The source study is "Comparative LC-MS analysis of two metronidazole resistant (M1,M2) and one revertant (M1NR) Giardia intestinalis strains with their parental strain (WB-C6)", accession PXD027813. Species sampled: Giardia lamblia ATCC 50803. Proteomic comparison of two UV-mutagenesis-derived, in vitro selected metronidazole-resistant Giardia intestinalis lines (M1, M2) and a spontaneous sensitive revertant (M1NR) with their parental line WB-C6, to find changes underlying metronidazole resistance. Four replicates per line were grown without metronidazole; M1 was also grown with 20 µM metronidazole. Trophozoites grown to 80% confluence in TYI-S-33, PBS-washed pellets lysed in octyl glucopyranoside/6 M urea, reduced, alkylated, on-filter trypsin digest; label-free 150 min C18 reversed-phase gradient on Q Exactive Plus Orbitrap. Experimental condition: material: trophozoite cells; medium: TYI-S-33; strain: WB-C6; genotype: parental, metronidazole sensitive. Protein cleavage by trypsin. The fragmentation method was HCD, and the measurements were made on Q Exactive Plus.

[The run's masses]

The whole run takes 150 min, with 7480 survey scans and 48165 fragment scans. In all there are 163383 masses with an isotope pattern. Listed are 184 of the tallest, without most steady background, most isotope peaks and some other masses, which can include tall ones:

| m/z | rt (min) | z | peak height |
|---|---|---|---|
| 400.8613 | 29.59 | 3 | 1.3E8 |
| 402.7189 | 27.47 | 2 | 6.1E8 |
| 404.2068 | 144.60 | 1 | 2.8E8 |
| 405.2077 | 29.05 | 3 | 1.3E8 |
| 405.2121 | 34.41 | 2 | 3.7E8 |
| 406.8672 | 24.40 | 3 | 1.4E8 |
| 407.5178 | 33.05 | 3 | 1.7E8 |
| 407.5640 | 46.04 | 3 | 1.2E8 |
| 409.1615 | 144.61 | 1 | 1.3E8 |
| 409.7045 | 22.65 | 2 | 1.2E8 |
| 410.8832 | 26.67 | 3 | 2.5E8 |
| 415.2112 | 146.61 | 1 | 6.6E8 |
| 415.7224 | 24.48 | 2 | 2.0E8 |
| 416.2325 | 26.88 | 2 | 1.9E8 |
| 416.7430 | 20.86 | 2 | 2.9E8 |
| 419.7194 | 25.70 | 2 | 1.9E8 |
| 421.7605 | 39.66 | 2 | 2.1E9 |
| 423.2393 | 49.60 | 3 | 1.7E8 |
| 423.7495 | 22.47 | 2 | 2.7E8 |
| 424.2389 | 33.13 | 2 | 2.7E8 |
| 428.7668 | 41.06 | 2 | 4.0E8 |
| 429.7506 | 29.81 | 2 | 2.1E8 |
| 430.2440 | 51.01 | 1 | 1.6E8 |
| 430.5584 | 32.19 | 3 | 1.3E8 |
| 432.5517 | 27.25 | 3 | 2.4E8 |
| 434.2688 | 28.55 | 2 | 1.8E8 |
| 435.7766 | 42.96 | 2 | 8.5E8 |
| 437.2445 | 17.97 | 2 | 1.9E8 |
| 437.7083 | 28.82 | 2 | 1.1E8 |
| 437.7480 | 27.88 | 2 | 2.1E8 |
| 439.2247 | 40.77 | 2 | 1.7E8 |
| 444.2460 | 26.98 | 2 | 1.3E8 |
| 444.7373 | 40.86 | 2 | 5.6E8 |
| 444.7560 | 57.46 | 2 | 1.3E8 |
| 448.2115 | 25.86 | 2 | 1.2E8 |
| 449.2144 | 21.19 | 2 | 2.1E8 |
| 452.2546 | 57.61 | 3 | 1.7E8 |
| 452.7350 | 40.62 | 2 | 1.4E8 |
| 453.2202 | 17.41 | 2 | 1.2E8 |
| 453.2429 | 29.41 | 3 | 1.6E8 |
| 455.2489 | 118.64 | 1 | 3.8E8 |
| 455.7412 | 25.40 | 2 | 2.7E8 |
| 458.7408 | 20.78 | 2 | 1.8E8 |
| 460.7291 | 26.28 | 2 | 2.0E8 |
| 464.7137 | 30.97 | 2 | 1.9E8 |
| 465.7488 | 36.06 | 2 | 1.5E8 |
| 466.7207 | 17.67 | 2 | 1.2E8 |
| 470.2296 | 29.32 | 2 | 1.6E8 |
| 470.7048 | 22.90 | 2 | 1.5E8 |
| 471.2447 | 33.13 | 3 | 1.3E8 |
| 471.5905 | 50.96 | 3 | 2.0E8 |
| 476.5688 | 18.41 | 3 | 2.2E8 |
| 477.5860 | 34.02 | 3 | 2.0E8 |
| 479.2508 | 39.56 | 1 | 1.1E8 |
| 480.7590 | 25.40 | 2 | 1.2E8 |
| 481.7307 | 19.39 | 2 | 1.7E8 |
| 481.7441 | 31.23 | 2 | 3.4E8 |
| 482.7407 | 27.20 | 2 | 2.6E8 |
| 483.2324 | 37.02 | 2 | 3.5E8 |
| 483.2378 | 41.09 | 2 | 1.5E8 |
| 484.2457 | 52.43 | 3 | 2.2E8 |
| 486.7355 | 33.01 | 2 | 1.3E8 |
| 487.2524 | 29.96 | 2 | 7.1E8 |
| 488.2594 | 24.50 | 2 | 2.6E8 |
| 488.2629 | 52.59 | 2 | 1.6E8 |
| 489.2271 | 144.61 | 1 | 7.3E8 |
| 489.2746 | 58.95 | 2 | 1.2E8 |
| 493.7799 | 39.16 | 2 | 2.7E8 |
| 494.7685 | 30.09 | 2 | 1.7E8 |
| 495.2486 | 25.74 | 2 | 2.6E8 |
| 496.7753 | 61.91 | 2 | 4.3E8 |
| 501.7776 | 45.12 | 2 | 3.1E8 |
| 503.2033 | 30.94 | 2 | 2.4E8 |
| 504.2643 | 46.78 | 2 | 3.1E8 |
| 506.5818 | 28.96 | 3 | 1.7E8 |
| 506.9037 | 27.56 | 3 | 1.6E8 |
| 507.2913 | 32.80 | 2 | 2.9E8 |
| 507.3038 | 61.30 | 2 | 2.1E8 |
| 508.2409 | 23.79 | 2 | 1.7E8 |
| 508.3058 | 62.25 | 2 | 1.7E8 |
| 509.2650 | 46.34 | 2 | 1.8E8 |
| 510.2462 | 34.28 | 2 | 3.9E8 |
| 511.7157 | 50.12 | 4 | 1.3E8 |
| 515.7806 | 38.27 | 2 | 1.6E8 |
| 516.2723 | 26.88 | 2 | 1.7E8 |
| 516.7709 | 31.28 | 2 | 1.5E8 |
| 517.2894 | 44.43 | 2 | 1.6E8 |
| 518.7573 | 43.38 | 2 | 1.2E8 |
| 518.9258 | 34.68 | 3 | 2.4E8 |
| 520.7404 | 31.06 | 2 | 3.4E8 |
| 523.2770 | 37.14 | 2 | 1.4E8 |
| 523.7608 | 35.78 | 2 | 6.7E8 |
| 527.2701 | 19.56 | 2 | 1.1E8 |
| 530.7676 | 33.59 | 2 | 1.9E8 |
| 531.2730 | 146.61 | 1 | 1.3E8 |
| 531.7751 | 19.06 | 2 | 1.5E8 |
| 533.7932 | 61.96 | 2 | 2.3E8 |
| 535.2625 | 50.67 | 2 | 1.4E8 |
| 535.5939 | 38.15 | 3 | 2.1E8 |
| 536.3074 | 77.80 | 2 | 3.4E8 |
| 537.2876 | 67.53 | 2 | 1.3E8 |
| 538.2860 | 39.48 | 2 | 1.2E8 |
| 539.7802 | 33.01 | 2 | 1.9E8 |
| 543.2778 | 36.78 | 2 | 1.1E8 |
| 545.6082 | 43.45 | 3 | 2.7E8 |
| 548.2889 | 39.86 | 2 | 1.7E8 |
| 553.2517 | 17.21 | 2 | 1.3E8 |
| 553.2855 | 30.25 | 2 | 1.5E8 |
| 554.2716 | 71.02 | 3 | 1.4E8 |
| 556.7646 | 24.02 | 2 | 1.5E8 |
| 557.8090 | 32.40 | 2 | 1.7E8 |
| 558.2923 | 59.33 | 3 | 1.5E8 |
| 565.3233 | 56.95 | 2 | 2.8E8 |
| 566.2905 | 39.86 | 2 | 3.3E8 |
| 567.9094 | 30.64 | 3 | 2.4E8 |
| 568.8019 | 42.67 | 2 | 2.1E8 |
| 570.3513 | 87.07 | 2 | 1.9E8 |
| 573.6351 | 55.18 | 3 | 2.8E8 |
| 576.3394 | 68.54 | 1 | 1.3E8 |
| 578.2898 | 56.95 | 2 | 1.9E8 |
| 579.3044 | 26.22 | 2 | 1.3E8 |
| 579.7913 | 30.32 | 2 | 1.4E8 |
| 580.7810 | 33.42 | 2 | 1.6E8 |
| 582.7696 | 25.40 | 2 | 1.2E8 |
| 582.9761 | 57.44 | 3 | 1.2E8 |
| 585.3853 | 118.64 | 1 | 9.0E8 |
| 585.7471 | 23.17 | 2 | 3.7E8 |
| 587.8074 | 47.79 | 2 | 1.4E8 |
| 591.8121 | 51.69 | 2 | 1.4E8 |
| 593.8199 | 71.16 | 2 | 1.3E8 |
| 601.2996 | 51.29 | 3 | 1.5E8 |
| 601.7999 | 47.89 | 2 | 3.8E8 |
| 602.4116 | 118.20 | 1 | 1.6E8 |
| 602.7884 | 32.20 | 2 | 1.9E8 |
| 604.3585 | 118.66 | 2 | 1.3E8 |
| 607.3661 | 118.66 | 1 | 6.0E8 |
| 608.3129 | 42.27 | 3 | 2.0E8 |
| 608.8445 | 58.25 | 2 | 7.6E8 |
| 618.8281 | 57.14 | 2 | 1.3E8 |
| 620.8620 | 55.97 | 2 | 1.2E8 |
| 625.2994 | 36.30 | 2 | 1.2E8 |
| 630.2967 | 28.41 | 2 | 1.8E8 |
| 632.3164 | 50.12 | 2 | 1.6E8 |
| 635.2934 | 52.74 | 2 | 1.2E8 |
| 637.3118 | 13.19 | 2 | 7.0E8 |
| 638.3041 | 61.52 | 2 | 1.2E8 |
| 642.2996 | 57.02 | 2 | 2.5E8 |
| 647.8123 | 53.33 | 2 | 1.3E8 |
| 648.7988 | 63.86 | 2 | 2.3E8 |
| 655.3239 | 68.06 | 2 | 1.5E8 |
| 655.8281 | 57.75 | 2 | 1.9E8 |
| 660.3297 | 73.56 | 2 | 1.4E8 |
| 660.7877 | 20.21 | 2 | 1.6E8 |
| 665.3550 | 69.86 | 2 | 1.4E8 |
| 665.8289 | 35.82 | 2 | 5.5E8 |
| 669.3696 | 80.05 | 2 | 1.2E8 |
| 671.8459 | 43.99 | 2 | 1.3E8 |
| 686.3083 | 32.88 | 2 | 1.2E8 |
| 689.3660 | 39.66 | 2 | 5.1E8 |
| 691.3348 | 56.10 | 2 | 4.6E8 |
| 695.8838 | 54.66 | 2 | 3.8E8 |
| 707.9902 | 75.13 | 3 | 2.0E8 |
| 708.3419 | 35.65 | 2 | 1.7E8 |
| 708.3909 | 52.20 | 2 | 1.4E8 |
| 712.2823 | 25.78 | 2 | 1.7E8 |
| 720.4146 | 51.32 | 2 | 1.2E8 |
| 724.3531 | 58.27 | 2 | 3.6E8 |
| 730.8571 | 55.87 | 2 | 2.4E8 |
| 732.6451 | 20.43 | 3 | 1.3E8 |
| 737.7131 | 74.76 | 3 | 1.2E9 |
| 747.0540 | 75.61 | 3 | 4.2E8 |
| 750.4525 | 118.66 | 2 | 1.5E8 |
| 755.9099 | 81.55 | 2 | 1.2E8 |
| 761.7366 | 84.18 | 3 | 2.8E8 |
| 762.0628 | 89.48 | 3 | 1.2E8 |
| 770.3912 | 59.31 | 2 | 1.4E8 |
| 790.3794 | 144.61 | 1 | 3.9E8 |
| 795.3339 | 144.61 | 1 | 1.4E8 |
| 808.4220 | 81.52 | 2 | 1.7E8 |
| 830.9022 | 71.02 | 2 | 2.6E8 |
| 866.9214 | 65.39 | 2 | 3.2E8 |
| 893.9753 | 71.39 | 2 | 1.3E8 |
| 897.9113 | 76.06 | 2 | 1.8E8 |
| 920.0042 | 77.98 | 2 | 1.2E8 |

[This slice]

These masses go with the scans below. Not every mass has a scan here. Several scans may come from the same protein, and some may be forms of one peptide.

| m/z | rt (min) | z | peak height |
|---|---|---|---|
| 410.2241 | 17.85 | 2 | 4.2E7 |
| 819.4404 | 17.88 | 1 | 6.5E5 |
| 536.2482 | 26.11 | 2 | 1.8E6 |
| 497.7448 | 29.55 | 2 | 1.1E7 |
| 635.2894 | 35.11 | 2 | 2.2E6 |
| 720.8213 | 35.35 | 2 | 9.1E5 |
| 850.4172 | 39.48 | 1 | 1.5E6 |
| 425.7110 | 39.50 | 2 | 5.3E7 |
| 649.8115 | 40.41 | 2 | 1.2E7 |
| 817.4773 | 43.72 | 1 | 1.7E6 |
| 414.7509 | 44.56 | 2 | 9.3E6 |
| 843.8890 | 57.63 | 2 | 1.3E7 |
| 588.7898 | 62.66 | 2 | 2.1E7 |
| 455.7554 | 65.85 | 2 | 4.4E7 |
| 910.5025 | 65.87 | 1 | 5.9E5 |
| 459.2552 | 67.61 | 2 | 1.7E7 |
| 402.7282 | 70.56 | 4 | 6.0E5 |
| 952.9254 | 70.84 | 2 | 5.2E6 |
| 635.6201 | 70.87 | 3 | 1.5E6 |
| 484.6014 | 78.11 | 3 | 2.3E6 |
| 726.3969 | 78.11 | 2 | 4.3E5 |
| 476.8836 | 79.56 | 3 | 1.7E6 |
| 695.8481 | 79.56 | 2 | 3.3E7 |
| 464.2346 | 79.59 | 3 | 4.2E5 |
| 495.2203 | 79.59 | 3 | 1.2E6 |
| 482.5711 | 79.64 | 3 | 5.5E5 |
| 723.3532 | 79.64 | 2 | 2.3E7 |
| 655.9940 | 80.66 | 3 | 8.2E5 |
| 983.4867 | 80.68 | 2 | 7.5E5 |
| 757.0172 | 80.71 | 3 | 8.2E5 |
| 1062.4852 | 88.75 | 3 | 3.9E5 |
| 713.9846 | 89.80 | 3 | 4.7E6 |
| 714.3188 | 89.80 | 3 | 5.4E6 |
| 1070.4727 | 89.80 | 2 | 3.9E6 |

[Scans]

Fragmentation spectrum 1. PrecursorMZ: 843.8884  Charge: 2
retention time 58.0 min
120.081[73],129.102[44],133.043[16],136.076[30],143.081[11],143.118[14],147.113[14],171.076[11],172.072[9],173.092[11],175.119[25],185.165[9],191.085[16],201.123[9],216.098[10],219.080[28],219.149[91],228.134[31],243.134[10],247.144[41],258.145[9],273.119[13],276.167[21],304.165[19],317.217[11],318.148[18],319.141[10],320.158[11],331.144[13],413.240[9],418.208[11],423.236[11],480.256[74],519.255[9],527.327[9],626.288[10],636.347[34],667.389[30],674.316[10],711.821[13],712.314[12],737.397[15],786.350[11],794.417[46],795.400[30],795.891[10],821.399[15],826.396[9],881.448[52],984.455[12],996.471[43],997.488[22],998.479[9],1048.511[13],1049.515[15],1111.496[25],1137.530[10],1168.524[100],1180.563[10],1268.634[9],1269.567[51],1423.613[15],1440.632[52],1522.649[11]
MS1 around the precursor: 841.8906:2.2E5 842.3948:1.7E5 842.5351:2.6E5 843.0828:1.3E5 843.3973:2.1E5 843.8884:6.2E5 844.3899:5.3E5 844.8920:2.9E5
Marked peaks:
imm(F) 120.081
internal GN 172.072
y1 175.119
internal NT 216.098
a2 219.149
b2 247.144
internal TGV 258.145
internal GNT 273.119
y2 276.167
b3 304.165
internal FGN 319.141
b4 418.208
y3 423.236
y4 480.256
b5 519.255
y13-H2O^2+ 626.288
y6 636.347
y15-H2O^2+ 711.821
y15-NH3^2+ 712.314
y7 737.397
y8 794.417
y9 881.448
y10 996.471
y11 1111.496
y12 1168.524
y13 1269.567
y15-NH3 1423.613
y15 1440.632
Assignment: VFGNTGDDSGTGVGFTR
Confidence: very strong, 99%
From: Pyruvate, phosphate dikinase (P51776)

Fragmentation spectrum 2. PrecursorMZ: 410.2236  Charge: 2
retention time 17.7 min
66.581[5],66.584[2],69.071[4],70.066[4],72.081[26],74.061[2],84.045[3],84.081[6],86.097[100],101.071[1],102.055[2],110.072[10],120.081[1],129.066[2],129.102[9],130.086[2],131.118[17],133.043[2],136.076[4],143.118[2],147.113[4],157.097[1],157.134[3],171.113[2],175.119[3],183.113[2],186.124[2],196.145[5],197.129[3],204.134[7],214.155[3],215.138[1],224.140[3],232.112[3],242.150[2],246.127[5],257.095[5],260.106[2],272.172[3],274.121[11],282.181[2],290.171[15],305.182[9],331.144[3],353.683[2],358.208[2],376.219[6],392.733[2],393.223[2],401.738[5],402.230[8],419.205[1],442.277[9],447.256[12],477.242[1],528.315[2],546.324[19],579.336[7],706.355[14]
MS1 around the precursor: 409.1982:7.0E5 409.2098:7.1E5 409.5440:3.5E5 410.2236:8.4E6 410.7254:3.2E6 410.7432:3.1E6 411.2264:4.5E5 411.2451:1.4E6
Marked peaks:
imm(V) 72.081
imm(T) 74.061
imm(K-NH3) 84.081
imm(L/I) 86.097
y1-H2O 129.102
y1-NH3 130.086
imm(C(cam)) 133.043
internal VA-CO 143.118
y1 147.113
internal VA 171.113
y2-H2O 186.124
y2 204.134
internal C[+57.0215]V-CO 232.112
internal VAA 242.150
a2 246.127
internal C[+57.0215]V 260.106
b2 274.121
y3 305.182
internal C[+57.0215]VA 331.144
y7^2+ 353.683
y4-H2O 358.208
y4 376.219
y5 447.256
y6-H2O 528.315
y6 546.324
y7 706.355
Assignment: IC[+57.0215]VAATGK
Confidence: very strong, 99%
From: Pyruvate, phosphate dikinase (P51776)

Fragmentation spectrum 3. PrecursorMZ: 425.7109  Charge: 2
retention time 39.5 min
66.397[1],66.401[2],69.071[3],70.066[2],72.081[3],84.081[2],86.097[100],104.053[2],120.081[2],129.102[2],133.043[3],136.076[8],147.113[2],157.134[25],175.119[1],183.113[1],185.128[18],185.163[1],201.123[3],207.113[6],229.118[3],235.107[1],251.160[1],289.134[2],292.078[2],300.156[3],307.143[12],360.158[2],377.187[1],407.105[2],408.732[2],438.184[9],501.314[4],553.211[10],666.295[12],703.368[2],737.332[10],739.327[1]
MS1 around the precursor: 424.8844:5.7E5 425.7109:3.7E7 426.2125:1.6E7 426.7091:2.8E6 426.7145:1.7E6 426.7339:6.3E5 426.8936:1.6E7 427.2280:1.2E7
Marked peaks:
imm(K-NH3) 84.081
imm(L/I) 86.097
imm(M) 104.053
y1-H2O 129.102
imm(C(cam)) 133.043
y1 147.113
a2 157.134
b2 185.128
internal ID-CO 201.123
internal ID 229.118
y2-H2O 289.134
internal MC[+57.0215] 292.078
internal AID 300.156
y2 307.143
internal IDM 360.158
internal DMC[+57.0215] 407.105
y3 438.184
y4 553.211
y5 666.295
y6 737.332
Assignment: IAIDMC[+57.0215]K
Confidence: very strong, 99%
From: Pyruvate, phosphate dikinase (P51776)

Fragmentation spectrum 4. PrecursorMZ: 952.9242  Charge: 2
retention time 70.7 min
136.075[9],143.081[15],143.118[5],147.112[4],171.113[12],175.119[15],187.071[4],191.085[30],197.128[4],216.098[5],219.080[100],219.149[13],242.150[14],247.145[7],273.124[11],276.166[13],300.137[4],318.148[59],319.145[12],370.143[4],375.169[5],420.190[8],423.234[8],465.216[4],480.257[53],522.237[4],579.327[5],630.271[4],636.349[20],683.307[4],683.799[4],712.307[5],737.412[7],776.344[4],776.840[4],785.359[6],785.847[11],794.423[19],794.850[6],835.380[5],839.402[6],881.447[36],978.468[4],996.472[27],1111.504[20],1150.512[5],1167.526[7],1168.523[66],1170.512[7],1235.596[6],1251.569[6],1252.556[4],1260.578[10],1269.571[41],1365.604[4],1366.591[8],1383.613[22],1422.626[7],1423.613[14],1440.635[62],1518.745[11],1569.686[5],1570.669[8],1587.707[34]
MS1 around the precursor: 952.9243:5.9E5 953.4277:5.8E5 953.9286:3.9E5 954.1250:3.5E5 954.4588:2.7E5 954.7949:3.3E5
Relative to scan 1, the neutral mass is about 218.07 Da heavier. The peaks in common include scan 1's y4, y6, y9, y10, y11, y12, y13 and y15. Shifted by that mass: scan 1's b2 to 465.216 (b4 here), b3 to 522.237 (b5 here).
Marked peaks:
y1 175.119
a2 191.085
internal NT 216.098
b2 219.080
internal VF-CO 219.149
internal VF 247.145
y2 276.166
b3-H2O 300.137
b3 318.148
internal FGNT 420.190
y3 423.234
b4 465.216
y4 480.257
b5 522.237
y5 579.327
y6 636.349
y14-H2O^2+ 683.307
y14-NH3^2+ 683.799
y15-NH3^2+ 712.307
b8-H2O 776.344
y16-NH3^2+ 785.847
y17-NH3^2+ 835.380
y9 881.447
y10-H2O 978.468
y10 996.472
y11 1111.504
y12-H2O 1150.512
y12 1168.523
y13-H2O 1251.569
y13 1269.571
y14-H2O 1365.604
y14-NH3 1366.591
y14 1383.613
y15-H2O 1422.626
y15-NH3 1423.613
y15 1440.635
y16-H2O 1569.686
y16-NH3 1570.669
y16 1587.707
Assignment: SMVFGNTGDDSGTGVGFTR
Confidence: very strong, 99%
From: Pyruvate, phosphate dikinase (P51776)

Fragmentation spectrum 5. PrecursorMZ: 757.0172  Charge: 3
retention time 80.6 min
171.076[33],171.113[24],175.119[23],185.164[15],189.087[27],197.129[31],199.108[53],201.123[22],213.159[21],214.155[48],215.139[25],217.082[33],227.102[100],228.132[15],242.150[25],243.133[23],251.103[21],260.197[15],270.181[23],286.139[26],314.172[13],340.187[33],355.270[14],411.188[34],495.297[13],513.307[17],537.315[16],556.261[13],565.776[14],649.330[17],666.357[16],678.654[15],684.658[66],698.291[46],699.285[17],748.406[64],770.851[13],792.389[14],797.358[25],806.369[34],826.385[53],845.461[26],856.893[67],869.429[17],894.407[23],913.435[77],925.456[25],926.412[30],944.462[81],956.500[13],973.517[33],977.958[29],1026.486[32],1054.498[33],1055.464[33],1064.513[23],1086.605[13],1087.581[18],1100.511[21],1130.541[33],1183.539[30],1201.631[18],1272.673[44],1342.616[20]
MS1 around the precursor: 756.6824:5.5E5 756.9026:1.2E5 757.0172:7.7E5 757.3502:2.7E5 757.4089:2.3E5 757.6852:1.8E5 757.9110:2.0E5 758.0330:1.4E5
Marked peaks:
a2 189.087
b2 217.082
a3 286.139
internal PEL 340.187
y4 537.315
b5 556.261
y5-NH3 649.330
y5 666.357
y17^3+ 684.658
y12^2+ 770.851
y13-H2O^2+ 797.358
y13^2+ 806.369
y6 826.385
y14^2+ 856.893
y15^2+ 913.435
y7 925.456
y16^2+ 977.958
y17^2+ 1026.486
y8 1054.498
y9 1183.539
Assignment: TDPELTADELEEVC[+57.0215]EAYRK selected as M+1
Confidence: very strong, 99%
From: Pyruvate, phosphate dikinase (P51776)

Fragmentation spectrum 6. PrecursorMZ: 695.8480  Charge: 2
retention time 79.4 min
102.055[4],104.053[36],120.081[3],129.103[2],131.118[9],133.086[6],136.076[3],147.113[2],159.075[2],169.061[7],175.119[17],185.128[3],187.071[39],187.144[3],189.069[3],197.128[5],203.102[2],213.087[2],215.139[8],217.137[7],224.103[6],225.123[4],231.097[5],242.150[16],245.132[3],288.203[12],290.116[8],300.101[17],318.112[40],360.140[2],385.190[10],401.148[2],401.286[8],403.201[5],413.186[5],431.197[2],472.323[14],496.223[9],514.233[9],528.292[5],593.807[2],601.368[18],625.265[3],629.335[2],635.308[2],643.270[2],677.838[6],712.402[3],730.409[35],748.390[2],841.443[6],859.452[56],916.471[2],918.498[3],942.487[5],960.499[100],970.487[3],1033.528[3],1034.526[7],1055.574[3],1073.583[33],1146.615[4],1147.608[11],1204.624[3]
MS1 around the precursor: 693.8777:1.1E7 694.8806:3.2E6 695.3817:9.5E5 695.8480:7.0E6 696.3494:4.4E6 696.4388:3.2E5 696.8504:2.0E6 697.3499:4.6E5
Marked peaks:
a1 102.055
imm(M) 104.053
a2 159.075
b2-H2O 169.061
y1 175.119
internal AL 185.128
b2 187.071
internal LT-CO 187.144
internal GM 189.069
internal LT-H2O 197.128
internal TE-CO 203.102
internal TE-H2O 213.087
internal LT 215.139
internal ML-CO 217.137
internal TE 231.097
internal ML 245.132
y2 288.203
a3 290.116
b3-H2O 300.101
b3 318.112
internal TEE 360.140
y3 401.286
a4 403.201
b4-H2O 413.186
b4 431.197
y4 472.323
b5-H2O 514.233
y9-H2O^2+ 528.292
y10-H2O^2+ 593.807
y5 601.368
b6-H2O 643.270
y6-H2O 712.402
y6 730.409
y7-H2O 841.443
y7 859.452
y8-H2O 942.487
y8 960.499
y9-H2O 1055.574
y9 1073.583
y10 1204.624
Assignment: EGMLTEEEALLR
Confidence: very strong, 99%
From: Pyruvate, phosphate dikinase (P51776)

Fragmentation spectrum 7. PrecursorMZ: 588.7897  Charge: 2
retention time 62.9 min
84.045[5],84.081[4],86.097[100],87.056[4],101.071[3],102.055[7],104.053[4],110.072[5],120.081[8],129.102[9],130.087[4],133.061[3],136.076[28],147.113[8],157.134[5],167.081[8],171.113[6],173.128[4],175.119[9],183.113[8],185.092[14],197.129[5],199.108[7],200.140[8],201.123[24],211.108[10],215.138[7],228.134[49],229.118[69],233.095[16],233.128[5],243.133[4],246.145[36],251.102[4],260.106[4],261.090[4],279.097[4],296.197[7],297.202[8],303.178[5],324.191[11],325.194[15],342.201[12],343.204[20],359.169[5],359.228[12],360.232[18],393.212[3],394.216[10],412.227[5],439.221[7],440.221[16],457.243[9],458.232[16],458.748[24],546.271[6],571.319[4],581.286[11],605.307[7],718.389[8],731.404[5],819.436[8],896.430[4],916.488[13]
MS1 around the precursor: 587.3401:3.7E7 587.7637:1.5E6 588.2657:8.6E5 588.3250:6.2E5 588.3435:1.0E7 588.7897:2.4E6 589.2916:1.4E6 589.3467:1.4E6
Marked peaks:
imm(E-H2O) 84.045
imm(K-NH3) 84.081
imm(L/I) 86.097
imm(N) 87.056
a1 102.055
imm(M) 104.053
y1-H2O 129.102
y1-NH3 130.087
y1 147.113
a2 233.095
b2 261.090
y8^2+ 458.748
y5 605.307
y6 718.389
y7 819.436
y8 916.488
Assignment: EMPTINASWK
Confidence: very strong, 99%
From: Pyruvate, phosphate dikinase (P51776)

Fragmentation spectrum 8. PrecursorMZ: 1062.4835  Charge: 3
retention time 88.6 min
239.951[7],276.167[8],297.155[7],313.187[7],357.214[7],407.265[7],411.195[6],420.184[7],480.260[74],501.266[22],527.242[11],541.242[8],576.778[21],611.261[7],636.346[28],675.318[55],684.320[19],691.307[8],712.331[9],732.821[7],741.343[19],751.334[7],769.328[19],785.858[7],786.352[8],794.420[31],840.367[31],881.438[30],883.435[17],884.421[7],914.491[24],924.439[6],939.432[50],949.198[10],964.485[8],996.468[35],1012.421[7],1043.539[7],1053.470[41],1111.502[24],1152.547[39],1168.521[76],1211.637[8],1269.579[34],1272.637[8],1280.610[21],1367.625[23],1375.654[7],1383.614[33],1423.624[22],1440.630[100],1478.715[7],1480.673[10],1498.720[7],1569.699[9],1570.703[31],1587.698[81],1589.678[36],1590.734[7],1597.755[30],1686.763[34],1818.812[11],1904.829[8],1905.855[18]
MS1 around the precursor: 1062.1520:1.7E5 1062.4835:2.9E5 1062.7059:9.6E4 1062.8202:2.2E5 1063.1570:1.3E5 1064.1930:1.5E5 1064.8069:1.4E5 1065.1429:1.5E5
Marked peaks:
y2 276.167
internal VNV 313.187
internal FGNT 420.184
y4 480.260
b10^2+ 527.242
b11^2+ 576.778
b5 611.261
y6 636.346
b13-H2O^2+ 675.318
b13^2+ 684.320
b7 769.328
y8 794.420
b8 840.367
y9 881.438
b9 939.432
y10 996.468
b10 1053.470
y11 1111.502
b11 1152.547
y12 1168.521
y13 1269.579
b12 1280.610
b13 1367.625
y14 1383.614
y15-NH3 1423.624
y15 1440.630
b14-H2O 1480.673
y16-H2O 1569.699
y16-H2O isotope 1570.703
y16 1587.698
b15 1597.755
y17 1686.763
y19 1904.829
Assignment: LDHNMGTAVNVQSMVFGNTGDDSGTGVGFTR selected as M+1
Confidence: very strong, 99%
From: Pyruvate, phosphate dikinase (P51776)

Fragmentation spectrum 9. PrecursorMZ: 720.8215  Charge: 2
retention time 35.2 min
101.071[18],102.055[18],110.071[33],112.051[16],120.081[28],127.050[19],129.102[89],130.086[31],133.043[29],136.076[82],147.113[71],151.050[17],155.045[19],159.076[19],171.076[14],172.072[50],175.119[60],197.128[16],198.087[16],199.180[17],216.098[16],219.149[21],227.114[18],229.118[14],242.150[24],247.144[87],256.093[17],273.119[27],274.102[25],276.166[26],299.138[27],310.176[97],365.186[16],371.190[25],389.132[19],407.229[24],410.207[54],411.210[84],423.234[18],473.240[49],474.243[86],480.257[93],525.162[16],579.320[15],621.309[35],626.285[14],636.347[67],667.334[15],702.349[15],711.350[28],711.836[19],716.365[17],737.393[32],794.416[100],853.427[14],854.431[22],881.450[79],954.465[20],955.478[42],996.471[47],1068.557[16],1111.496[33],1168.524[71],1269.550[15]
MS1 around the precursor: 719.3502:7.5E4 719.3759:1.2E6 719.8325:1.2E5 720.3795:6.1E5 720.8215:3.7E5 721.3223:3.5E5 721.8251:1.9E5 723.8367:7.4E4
Compared with scan 1, the neutral mass is about 246.13 Da lighter. The peaks in common include scan 1's y4, y6, y7, y8, y9, y10, y11 and y12. Moved by the same mass: that scan's b4 to 172.072 (b2 here), b5 to 273.119 (b3 here).
Marked peaks:
imm(F) 120.081
b2-NH3 155.045
b2 172.072
y1 175.119
internal GTG-H2O 198.087
internal GTG 216.098
b3-NH3 256.093
b3 273.119
internal TGD 274.102
y2 276.166
internal TGDD 389.132
y3 423.234
y4 480.257
y5 579.320
y13-H2O^2+ 626.285
y6 636.347
y7 737.393
y8 794.416
y9 881.450
y10 996.471
y11 1111.496
y12 1168.524
Assignment: GNTGDDSGTGVGFTR
Confidence: very strong, 99%
From: Pyruvate, phosphate dikinase (P51776)

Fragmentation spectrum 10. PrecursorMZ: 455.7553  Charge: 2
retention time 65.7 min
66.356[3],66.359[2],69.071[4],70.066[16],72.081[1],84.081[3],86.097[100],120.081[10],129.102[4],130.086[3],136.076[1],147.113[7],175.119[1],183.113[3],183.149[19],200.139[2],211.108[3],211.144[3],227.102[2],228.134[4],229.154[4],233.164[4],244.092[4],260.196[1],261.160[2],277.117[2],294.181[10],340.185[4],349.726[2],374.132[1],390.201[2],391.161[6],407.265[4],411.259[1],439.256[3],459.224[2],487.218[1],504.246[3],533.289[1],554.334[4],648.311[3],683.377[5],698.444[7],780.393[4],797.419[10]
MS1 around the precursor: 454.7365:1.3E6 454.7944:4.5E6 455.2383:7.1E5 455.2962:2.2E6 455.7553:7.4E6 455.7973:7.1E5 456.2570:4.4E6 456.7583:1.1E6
Marked peaks:
imm(K-NH3) 84.081
imm(L/I) 86.097
imm(F) 120.081
y1-H2O 129.102
y1-NH3 130.086
y1 147.113
a2 200.139
b2-NH3 211.108
b2 228.134
internal FL-CO 233.164
internal NE 244.092
internal FL 261.160
internal EF 277.117
y2 294.181
internal EFL 390.201
internal NEF 391.161
y3 407.265
b4-NH3 487.218
b4 504.246
y4 554.334
y5 683.377
y6-NH3 780.393
y6 797.419
Assignment: INEFLFK
Confidence: very strong, 99%
From: Pyruvate, phosphate dikinase (P51776)

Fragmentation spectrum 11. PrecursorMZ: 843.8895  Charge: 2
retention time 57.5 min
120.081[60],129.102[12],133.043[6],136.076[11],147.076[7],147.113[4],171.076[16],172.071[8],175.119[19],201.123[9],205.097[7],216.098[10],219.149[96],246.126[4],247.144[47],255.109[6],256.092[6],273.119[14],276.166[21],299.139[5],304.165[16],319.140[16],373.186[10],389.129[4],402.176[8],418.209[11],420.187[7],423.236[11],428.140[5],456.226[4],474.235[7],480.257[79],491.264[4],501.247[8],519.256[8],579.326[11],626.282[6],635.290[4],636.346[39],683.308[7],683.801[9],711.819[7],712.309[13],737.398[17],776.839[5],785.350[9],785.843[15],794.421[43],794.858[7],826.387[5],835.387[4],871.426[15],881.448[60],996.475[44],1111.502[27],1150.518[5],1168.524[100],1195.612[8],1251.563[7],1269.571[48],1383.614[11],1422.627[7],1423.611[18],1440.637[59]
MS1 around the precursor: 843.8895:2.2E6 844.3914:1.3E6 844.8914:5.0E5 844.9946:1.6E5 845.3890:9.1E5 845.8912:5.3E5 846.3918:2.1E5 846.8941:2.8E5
The same precursor as scan 1. The peaks in common include that scan's y7, y8, y9, y10, y11, y12, y13 and y15.
Marked peaks:
imm(F) 120.081
internal GN 172.071
y1 175.119
internal FG 205.097
internal NT 216.098
a2 219.149
b2 247.144
internal GNT-H2O 255.109
internal GNT 273.119
y2 276.166
b3 304.165
internal FGN 319.140
internal TGDD 389.129
b4 418.209
internal FGNT 420.187
y3 423.236
y4 480.257
a5 491.264
b5-H2O 501.247
b5 519.256
y5 579.326
y13-H2O^2+ 626.282
y13^2+ 635.290
y6 636.346
y14-H2O^2+ 683.308
y14-NH3^2+ 683.801
y15-H2O^2+ 711.819
y15-NH3^2+ 712.309
y7 737.398
y16-H2O^2+ 785.350
y16-NH3^2+ 785.843
y8 794.421
y9 881.448
y10 996.475
y11 1111.502
y12-H2O 1150.518
y12 1168.524
y13-H2O 1251.563
y13 1269.571
y14 1383.614
y15-H2O 1422.627
y15-NH3 1423.611
y15 1440.637
Assignment: VFGNTGDDSGTGVGFTR
Confidence: very strong, 99%
From: Pyruvate, phosphate dikinase (P51776)

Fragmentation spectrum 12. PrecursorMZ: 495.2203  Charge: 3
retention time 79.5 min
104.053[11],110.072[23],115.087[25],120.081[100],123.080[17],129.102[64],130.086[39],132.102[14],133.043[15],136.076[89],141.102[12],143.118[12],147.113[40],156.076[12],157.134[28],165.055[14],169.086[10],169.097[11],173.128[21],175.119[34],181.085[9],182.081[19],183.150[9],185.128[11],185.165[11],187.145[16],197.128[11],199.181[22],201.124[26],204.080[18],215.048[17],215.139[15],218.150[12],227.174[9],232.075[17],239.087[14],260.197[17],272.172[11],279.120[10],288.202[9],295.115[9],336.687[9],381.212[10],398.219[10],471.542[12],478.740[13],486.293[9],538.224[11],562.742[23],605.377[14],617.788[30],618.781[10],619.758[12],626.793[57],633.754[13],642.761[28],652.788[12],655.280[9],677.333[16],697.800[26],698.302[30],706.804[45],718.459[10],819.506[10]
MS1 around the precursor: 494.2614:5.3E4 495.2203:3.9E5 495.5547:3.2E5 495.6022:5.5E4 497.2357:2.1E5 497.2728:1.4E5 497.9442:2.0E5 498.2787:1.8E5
Marked peaks:
y1-H2O 129.102
y1-NH3 130.086
imm(C(cam)) 133.043
imm(Y) 136.076
y1 147.113
y2-NH3 201.124
a2 204.080
y2 218.150
b2 232.075
y3 381.212
y11^3+ 471.542
y8-H2O^2+ 478.740
y10-H2O^2+ 617.788
y10^2+ 626.793
y11-H2O^2+ 697.800
y11-H2O^2+ isotope 698.302
y11^2+ 706.804
Assignment: AC[+57.0215]YDELSLIYAK, carrying a calcium ion in place of two protons (+37.947 Da) at an undetermined site
Confidence: weak, 40%
Other contenders: something else - weak, 60%
From: Pyruvate, phosphate dikinase (P51776), if the peptide is right

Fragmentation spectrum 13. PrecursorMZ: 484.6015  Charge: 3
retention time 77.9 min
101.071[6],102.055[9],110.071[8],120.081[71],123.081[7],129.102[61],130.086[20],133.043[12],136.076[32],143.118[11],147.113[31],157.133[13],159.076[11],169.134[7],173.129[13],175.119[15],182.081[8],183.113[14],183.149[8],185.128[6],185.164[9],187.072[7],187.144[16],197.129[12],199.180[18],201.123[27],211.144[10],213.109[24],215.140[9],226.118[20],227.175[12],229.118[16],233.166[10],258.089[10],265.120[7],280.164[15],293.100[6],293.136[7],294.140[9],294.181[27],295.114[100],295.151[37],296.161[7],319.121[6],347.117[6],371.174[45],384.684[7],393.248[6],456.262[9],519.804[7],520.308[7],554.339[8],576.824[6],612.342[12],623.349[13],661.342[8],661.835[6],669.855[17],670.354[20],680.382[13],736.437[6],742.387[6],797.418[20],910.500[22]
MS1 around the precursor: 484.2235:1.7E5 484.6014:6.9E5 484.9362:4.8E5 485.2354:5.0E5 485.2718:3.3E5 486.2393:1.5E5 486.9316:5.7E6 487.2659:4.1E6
Compared with scan 10, the neutral mass is about 541.29 Da heavier. Recurring here: that scan's y1, y2 and y6.
Marked peaks:
imm(E) 102.055
imm(F) 120.081
y1-H2O 129.102
y1-NH3 130.086
y1 147.113
a2 201.123
b2 229.118
y2 294.181
y8^2+ 519.804
y8^2+ isotope 520.308
y9^2+ 576.824
y10^2+ 612.342
y11-NH3^2+ 661.342
y11^2+ 669.855
y11^2+ isotope 670.354
y6 797.418
y7 910.500
Assignment: IDANKINEFLFK
Confidence: very strong, 99%
From: Pyruvate, phosphate dikinase (P51776)

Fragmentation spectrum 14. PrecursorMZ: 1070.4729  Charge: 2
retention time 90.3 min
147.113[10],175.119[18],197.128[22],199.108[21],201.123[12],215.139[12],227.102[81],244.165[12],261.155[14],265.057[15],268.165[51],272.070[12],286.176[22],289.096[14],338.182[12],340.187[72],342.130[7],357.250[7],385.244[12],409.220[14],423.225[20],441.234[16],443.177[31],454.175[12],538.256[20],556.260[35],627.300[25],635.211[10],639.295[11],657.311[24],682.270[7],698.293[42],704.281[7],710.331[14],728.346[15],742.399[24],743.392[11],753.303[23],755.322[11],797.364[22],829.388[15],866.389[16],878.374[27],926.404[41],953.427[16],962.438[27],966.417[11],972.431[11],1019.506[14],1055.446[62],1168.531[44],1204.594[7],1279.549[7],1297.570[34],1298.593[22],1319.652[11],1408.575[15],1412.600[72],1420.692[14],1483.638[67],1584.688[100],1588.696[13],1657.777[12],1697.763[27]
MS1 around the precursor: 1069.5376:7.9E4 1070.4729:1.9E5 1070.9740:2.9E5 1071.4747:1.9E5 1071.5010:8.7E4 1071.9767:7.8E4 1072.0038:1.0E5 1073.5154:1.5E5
Marked peaks:
y1 175.119
internal LT-H2O 197.128
internal PE-CO 199.108
internal LT 215.139
internal PE 227.102
internal LTA-H2O 268.165
internal LTA 286.176
y2 338.182
internal PEL 340.187
internal DPE 342.130
y3 409.220
internal PELT 441.234
b4 443.177
y4 538.256
b5 556.260
internal PELTAD 627.300
b6-H2O 639.295
b6 657.311
y5 698.293
b7-H2O 710.331
b7 728.346
y6 797.364
y7 926.404
y16-H2O^2+ 953.427
y16^2+ 962.438
y8 1055.446
y9 1168.531
y10-H2O 1279.549
y10 1297.570
y11 1412.600
y12 1483.638
y13 1584.688
y14 1697.763
Assignment: TDPELTADELEEVC[+57.0215]EAYR
Confidence: very strong, 99%
From: Pyruvate, phosphate dikinase (P51776)

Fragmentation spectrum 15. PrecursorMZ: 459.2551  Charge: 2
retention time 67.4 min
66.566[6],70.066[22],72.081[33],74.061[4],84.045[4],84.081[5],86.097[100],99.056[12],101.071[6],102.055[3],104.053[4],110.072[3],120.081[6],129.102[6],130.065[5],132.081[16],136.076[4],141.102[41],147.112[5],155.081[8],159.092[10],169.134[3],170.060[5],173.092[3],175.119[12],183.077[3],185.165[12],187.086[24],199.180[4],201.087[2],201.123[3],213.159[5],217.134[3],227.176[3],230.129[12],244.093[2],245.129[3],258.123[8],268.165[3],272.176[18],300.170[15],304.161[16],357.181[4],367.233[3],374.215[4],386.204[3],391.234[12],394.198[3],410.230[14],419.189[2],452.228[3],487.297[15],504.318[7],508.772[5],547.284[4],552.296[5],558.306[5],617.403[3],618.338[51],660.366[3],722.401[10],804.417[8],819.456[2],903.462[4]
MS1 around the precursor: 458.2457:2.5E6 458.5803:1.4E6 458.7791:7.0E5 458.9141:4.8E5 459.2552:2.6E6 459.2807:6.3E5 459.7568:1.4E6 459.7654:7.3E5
Marked peaks:
imm(Q-NH3) 84.045
imm(L/I) 86.097
imm(Q) 101.071
imm(M) 104.053
imm(W) 159.092
y1 175.119
a2 272.176
b2 300.170
y3 374.215
y6-NH3^2+ 394.198
y4 487.297
y5 618.338
y6 804.417
Assignment: LWMLQAR
Confidence: very strong, 99%
From: Pyruvate, phosphate dikinase (P51776)

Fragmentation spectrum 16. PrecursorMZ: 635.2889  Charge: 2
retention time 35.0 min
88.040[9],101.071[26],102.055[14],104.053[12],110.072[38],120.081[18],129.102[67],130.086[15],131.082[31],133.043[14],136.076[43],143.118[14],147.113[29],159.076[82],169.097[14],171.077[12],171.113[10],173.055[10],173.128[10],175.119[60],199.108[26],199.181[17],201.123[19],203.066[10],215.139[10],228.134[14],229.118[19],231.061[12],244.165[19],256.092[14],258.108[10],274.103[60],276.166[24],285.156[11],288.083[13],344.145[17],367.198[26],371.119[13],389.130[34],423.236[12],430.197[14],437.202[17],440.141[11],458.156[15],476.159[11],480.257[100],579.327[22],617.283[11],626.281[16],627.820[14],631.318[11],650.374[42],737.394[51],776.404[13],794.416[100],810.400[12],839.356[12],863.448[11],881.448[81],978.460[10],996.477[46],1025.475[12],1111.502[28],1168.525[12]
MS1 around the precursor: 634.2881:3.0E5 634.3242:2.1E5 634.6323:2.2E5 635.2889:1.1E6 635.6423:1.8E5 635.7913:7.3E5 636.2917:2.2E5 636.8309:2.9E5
Against scan 9, this peptide measures about 171.07 Da lighter. Shared peaks include that scan's y4, y5, y7, y8, y9, y10, y11 and y12.
Marked peaks:
imm(D) 88.040
imm(F) 120.081
a2 131.082
b2 159.076
internal GD 173.055
y1 175.119
internal DS 203.066
internal DD 231.061
b3-H2O 256.092
b3 274.103
y2 276.166
internal GDD 288.083
b4-H2O 371.119
b4 389.130
y3 423.236
b5-H2O 458.156
b5 476.159
y4 480.257
y5 579.327
precursor-H2O^2+ 626.281
y7 737.394
y8-H2O 776.404
y8 794.416
y9 881.448
y10-H2O 978.460
y10 996.477
y11 1111.502
y12 1168.525
Assignment: TGDDSGTGVGFTR
Confidence: very strong, 99%
From: Pyruvate, phosphate dikinase (P51776)

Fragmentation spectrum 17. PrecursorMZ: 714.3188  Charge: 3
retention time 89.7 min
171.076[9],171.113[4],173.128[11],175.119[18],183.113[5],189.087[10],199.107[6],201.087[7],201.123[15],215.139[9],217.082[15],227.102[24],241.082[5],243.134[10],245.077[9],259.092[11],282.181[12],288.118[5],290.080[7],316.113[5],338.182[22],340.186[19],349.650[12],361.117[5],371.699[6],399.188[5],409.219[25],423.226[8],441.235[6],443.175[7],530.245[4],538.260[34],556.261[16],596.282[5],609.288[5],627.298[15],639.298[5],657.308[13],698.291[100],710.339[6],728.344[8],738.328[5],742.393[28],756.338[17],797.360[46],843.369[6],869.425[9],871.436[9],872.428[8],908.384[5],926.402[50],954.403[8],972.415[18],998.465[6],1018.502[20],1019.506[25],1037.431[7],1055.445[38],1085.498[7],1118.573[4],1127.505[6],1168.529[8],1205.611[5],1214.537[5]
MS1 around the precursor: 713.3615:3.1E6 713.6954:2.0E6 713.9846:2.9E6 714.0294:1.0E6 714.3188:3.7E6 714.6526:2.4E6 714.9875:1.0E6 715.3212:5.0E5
Marked peaks:
y1 175.119
a2 189.087
internal PE-CO 199.107
internal EA 201.087
internal LT 215.139
b2 217.082
internal PE 227.102
internal EE-H2O 241.082
internal EL 243.134
internal DE 245.077
internal EE 259.092
internal TAD 288.118
internal C[+57.0215]E 290.080
internal ADE 316.113
y2 338.182
internal PEL 340.186
y5^2+ 349.650
internal C[+57.0215]EA 361.117
y6^2+ 399.188
y3 409.219
internal PELT 441.235
b4 443.175
y4 538.260
b5 556.261
internal PELTAD 627.298
b6-H2O 639.298
b6 657.308
y5 698.291
b7-H2O 710.339
b7 728.344
y6 797.360
b8 843.369
y7-H2O 908.384
y7 926.402
b9-H2O 954.403
b9 972.415
y8-H2O 1037.431
y8 1055.445
b10 1085.498
y9 1168.529
b11 1214.537
Assignment: TDPELTADELEEVC[+57.0215]EAYR selected as M+1
Confidence: very strong, 99%
From: Pyruvate, phosphate dikinase (P51776)

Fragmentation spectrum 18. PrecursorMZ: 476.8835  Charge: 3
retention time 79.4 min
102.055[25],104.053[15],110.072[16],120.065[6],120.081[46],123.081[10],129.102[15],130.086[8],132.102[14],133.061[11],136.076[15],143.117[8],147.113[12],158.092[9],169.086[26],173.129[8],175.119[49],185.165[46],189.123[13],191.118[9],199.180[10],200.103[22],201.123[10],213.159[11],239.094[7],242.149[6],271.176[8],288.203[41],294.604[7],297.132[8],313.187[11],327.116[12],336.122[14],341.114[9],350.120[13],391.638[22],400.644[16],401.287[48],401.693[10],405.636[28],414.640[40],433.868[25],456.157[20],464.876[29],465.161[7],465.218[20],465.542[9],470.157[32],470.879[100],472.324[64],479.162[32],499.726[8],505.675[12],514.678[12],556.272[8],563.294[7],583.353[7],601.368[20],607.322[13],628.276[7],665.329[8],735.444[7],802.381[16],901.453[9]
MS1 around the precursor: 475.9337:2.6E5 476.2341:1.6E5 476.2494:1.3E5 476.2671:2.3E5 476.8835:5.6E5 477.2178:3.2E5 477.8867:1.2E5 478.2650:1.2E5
Against scan 6, the neutral mass is about 37.95 Da heavier. Recurring here: that scan's y1, y2, y3, y4 and y5.
Marked peaks:
a1 102.055
imm(M) 104.053
y1-NH3 158.092
y1 175.119
y2-NH3 271.176
y2 288.203
y3 401.287
y11^3+ 433.868
precursor-H2O^3+ 470.879
y4 472.324
y8^2+ 499.726
y9^2+ 556.272
y5-H2O 583.353
y5 601.368
Assignment: EGMLTEEEALLR, carrying a calcium ion in place of two protons (+37.947 Da) at an undetermined site
Confidence: strong, 90%
From: Pyruvate, phosphate dikinase (P51776)

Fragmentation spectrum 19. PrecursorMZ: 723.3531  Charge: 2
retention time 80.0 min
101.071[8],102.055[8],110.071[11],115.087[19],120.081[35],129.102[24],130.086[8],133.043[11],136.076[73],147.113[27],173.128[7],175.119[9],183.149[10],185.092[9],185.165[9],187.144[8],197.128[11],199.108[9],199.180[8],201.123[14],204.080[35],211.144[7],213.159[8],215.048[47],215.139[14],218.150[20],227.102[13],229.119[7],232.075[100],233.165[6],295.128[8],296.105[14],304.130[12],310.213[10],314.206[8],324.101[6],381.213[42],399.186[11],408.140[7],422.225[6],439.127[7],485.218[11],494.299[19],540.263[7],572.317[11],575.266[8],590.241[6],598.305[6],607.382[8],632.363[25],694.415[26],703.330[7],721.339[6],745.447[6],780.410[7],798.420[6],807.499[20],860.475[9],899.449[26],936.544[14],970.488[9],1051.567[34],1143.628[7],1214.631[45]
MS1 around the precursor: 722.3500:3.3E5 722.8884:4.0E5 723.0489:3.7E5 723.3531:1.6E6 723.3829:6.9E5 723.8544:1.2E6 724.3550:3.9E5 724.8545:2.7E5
Marked peaks:
imm(E) 102.055
y1-H2O 129.102
y1-NH3 130.086
imm(C(cam)) 133.043
imm(Y) 136.076
y1 147.113
y2-NH3 201.123
a2 204.080
y2 218.150
b2 232.075
internal C[+57.0215]Y-CO 296.105
internal LSL 314.206
internal C[+57.0215]Y 324.101
y3 381.213
internal YDE 408.140
internal C[+57.0215]YD 439.127
y4 494.299
y5 607.382
y6 694.415
y7 807.499
y8 936.544
y9 1051.567
y10 1214.631
Assignment: AC[+57.0215]YDELSLIYAK
Confidence: very strong, 99%
From: Pyruvate, phosphate dikinase (P51776)

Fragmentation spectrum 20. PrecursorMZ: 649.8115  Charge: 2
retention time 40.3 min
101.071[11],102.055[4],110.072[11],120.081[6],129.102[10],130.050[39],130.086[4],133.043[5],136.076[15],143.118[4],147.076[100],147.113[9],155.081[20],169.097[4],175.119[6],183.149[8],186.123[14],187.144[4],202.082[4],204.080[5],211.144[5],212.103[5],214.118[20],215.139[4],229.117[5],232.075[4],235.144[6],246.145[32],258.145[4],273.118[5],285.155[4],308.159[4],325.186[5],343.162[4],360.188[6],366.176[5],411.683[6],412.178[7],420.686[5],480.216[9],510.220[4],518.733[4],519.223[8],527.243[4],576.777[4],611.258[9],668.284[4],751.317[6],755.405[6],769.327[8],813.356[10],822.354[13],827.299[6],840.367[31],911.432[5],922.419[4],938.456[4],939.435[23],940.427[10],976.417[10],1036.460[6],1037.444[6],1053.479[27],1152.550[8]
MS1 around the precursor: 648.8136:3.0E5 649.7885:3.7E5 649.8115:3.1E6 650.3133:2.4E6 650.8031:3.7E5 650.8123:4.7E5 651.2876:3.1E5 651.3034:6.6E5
Marked peaks:
imm(Q) 101.071
imm(H) 110.072
y1-NH3 130.050
y1 147.076
internal VN-CO 186.123
internal VN 214.118
b2 229.117
y2 246.145
internal AVN 285.155
y3-NH3 343.162
y3 360.188
b3 366.176
b8-H2O^2+ 411.683
b8-NH3^2+ 412.178
b8^2+ 420.686
b4 480.216
b10-NH3^2+ 518.733
b10^2+ 527.243
b11^2+ 576.777
b5 611.258
b6 668.284
b7-H2O 751.317
b7 769.327
b8-H2O 822.354
b8 840.367
b9-NH3 922.419
b9 939.435
b10-NH3 1036.460
b10 1053.479
b11 1152.550
Assignment: LDHNMGTAVNVQ
Confidence: very strong, 99%
From: Pyruvate, phosphate dikinase (P51776)

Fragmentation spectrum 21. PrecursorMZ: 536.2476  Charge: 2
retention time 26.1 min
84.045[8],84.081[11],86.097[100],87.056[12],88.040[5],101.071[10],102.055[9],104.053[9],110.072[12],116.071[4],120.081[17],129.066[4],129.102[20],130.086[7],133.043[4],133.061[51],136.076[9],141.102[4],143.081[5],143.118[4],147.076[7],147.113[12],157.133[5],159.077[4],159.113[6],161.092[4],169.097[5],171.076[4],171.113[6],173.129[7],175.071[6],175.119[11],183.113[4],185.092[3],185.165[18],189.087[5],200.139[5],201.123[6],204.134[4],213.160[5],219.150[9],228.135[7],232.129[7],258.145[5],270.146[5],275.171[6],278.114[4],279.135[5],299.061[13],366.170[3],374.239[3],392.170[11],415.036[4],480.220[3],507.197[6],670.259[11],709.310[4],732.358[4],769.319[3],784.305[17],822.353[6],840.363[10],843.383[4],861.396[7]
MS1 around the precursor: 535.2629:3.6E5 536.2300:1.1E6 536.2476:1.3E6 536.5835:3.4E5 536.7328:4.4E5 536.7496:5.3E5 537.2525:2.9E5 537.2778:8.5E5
Against scan 20, this peptide measures about 227.13 Da lighter. Shared peaks include scan 20's b4, b7 and b8. Moved by the same mass: that scan's y3 to 133.061 (y1 here).
Marked peaks:
imm(L/I) 86.097
imm(N) 87.056
imm(D) 88.040
imm(M) 104.053
imm(H) 110.072
y1 133.061
a2 201.123
y2 232.129
b4 480.220
b7 769.319
b8-H2O 822.353
b8 840.363
y8 843.383
Assignment: LDHNMGTAVN
Confidence: very strong, 98%
From: Pyruvate, phosphate dikinase (P51776)

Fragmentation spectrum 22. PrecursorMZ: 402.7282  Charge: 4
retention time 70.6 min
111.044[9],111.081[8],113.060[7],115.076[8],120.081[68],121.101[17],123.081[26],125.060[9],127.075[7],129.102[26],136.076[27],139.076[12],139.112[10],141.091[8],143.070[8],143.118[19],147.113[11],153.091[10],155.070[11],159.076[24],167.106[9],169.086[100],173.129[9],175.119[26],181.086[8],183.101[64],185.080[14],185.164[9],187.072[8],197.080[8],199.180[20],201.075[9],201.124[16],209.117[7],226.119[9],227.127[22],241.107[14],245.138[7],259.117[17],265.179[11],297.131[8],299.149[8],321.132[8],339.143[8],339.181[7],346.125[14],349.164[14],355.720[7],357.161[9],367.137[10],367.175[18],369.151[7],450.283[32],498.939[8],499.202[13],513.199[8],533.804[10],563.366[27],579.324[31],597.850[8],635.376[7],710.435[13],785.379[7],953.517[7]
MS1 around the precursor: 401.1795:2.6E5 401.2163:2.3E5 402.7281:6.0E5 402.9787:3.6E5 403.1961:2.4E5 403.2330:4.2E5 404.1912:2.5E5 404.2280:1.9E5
Relative to scan 13, this peptide measures about 156.10 Da heavier. Moved by the same mass, divided by the ion's charge: that scan's y2 to 450.283 (y3 here), y6 to 953.517 (y7 here), y8^2+ to 597.850 (y9^2+ here).
Marked peaks:
imm(F) 120.081
y1 175.119
a2 201.124
y5^2+ 355.720
y3 450.283
y12^3+ 498.939
y8^2+ 533.804
y4 563.366
y9^2+ 597.850
y5 710.435
y7 953.517
Assignment: IDANKINEFLFKR
Confidence: very strong, 99%
From: Pyruvate, phosphate dikinase (P51776)

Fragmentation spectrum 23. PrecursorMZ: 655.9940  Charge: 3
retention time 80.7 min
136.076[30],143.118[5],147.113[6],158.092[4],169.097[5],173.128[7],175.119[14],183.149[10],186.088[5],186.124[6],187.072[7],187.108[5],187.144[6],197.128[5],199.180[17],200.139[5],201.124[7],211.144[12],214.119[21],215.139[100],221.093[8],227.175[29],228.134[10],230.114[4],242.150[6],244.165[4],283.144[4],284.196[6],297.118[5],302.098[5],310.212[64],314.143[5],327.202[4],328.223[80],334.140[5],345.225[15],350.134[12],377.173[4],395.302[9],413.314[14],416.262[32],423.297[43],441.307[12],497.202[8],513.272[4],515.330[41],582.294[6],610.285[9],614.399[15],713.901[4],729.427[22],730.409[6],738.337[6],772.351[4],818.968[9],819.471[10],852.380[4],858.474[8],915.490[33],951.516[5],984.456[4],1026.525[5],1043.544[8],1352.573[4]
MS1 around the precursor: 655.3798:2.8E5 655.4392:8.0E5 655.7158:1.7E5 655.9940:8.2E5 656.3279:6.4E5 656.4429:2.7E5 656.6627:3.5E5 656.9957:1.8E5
Marked peaks:
imm(Y) 136.076
y1-NH3 158.092
y1 175.119
b2 221.093
internal VAG 228.134
internal AGI 242.150
internal GED 302.098
internal QNA 314.143
internal VVAG 327.202
internal GEF 334.140
y3 345.225
b3 350.134
y4 416.262
b4 497.202
y10-H2O^2+ 513.272
y5 515.330
a5 582.294
b5 610.285
y6 614.399
y7 729.427
y8 858.474
y9 915.490
y10-NH3 1026.525
y10 1043.544
b12 1352.573
Assignment: YGEFLQNAQGEDVVAGIR
Confidence: very strong, 99%
From: Pyruvate, phosphate dikinase (P51776)

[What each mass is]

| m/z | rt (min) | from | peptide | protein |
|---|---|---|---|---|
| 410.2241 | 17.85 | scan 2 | IC[+57.0215]VAATGK | Pyruvate, phosphate dikinase (P51776) |
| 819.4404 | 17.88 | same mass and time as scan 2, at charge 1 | IC[+57.0215]VAATGK | Pyruvate, phosphate dikinase (P51776) |
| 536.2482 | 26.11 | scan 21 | LDHNMGTAVN | Pyruvate, phosphate dikinase (P51776) |
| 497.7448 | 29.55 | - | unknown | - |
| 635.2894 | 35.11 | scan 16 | TGDDSGTGVGFTR | Pyruvate, phosphate dikinase (P51776) |
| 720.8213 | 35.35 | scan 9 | GNTGDDSGTGVGFTR | Pyruvate, phosphate dikinase (P51776) |
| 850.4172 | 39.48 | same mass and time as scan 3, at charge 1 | IAIDMC[+57.0215]K | Pyruvate, phosphate dikinase (P51776) |
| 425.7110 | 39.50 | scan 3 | IAIDMC[+57.0215]K | Pyruvate, phosphate dikinase (P51776) |
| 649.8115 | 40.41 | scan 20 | LDHNMGTAVNVQ | Pyruvate, phosphate dikinase (P51776) |
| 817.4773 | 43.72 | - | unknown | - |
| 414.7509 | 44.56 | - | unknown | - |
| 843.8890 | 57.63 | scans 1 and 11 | VFGNTGDDSGTGVGFTR | Pyruvate, phosphate dikinase (P51776) |
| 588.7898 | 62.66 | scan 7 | EMPTINASWK | Pyruvate, phosphate dikinase (P51776) |
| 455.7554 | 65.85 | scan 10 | INEFLFK | Pyruvate, phosphate dikinase (P51776) |
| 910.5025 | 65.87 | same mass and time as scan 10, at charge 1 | INEFLFK | Pyruvate, phosphate dikinase (P51776) |
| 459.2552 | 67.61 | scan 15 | LWMLQAR | Pyruvate, phosphate dikinase (P51776) |
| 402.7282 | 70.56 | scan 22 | IDANKINEFLFKR | Pyruvate, phosphate dikinase (P51776) |
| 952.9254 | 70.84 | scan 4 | SMVFGNTGDDSGTGVGFTR | Pyruvate, phosphate dikinase (P51776) |
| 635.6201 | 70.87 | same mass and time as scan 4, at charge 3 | SMVFGNTGDDSGTGVGFTR | Pyruvate, phosphate dikinase (P51776) |
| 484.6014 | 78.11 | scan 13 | IDANKINEFLFK | Pyruvate, phosphate dikinase (P51776) |
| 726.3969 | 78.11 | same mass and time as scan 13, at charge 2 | IDANKINEFLFK | Pyruvate, phosphate dikinase (P51776) |
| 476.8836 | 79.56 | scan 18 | EGMLTEEEALLR and a calcium ion in place of two protons (+37.947 Da), position not fixed by the fragments | Pyruvate, phosphate dikinase (P51776) |
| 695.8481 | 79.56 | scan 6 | EGMLTEEEALLR | Pyruvate, phosphate dikinase (P51776) |
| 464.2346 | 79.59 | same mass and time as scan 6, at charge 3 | EGMLTEEEALLR | Pyruvate, phosphate dikinase (P51776) |
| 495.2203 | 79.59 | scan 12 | AC[+57.0215]YDELSLIYAK and a calcium ion in place of two protons (+37.947 Da), position not fixed by the fragments (only a guess) | Pyruvate, phosphate dikinase (P51776), if the peptide is right |
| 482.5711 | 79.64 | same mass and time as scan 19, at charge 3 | AC[+57.0215]YDELSLIYAK | Pyruvate, phosphate dikinase (P51776) |
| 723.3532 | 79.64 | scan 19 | AC[+57.0215]YDELSLIYAK | Pyruvate, phosphate dikinase (P51776) |
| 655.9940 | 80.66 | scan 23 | YGEFLQNAQGEDVVAGIR | Pyruvate, phosphate dikinase (P51776) |
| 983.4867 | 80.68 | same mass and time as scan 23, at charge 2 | YGEFLQNAQGEDVVAGIR | Pyruvate, phosphate dikinase (P51776) |
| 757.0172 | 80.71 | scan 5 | TDPELTADELEEVC[+57.0215]EAYRK selected as M+1 | Pyruvate, phosphate dikinase (P51776) |
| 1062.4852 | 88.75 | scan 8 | LDHNMGTAVNVQSMVFGNTGDDSGTGVGFTR selected as M+1 | Pyruvate, phosphate dikinase (P51776) |
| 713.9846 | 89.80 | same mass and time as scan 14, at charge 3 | TDPELTADELEEVC[+57.0215]EAYR | Pyruvate, phosphate dikinase (P51776) |
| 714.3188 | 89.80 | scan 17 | TDPELTADELEEVC[+57.0215]EAYR selected as M+1 | Pyruvate, phosphate dikinase (P51776) |
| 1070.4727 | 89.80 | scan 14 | TDPELTADELEEVC[+57.0215]EAYR | Pyruvate, phosphate dikinase (P51776) |

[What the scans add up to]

- Scans 1, 2, 3, 4, 5, 6, 7, 8, 9, 10, 11, 13, 14, 15, 16, 17, 18, 19, 20, 21, 22 and 23: 19 peptides of Pyruvate, phosphate dikinase (P51776). These scans cover residues 174-200, 235-265, 277-294, 301-322, 342-348 and 360-391 of its 884 residues. Scan 12 may belong here too.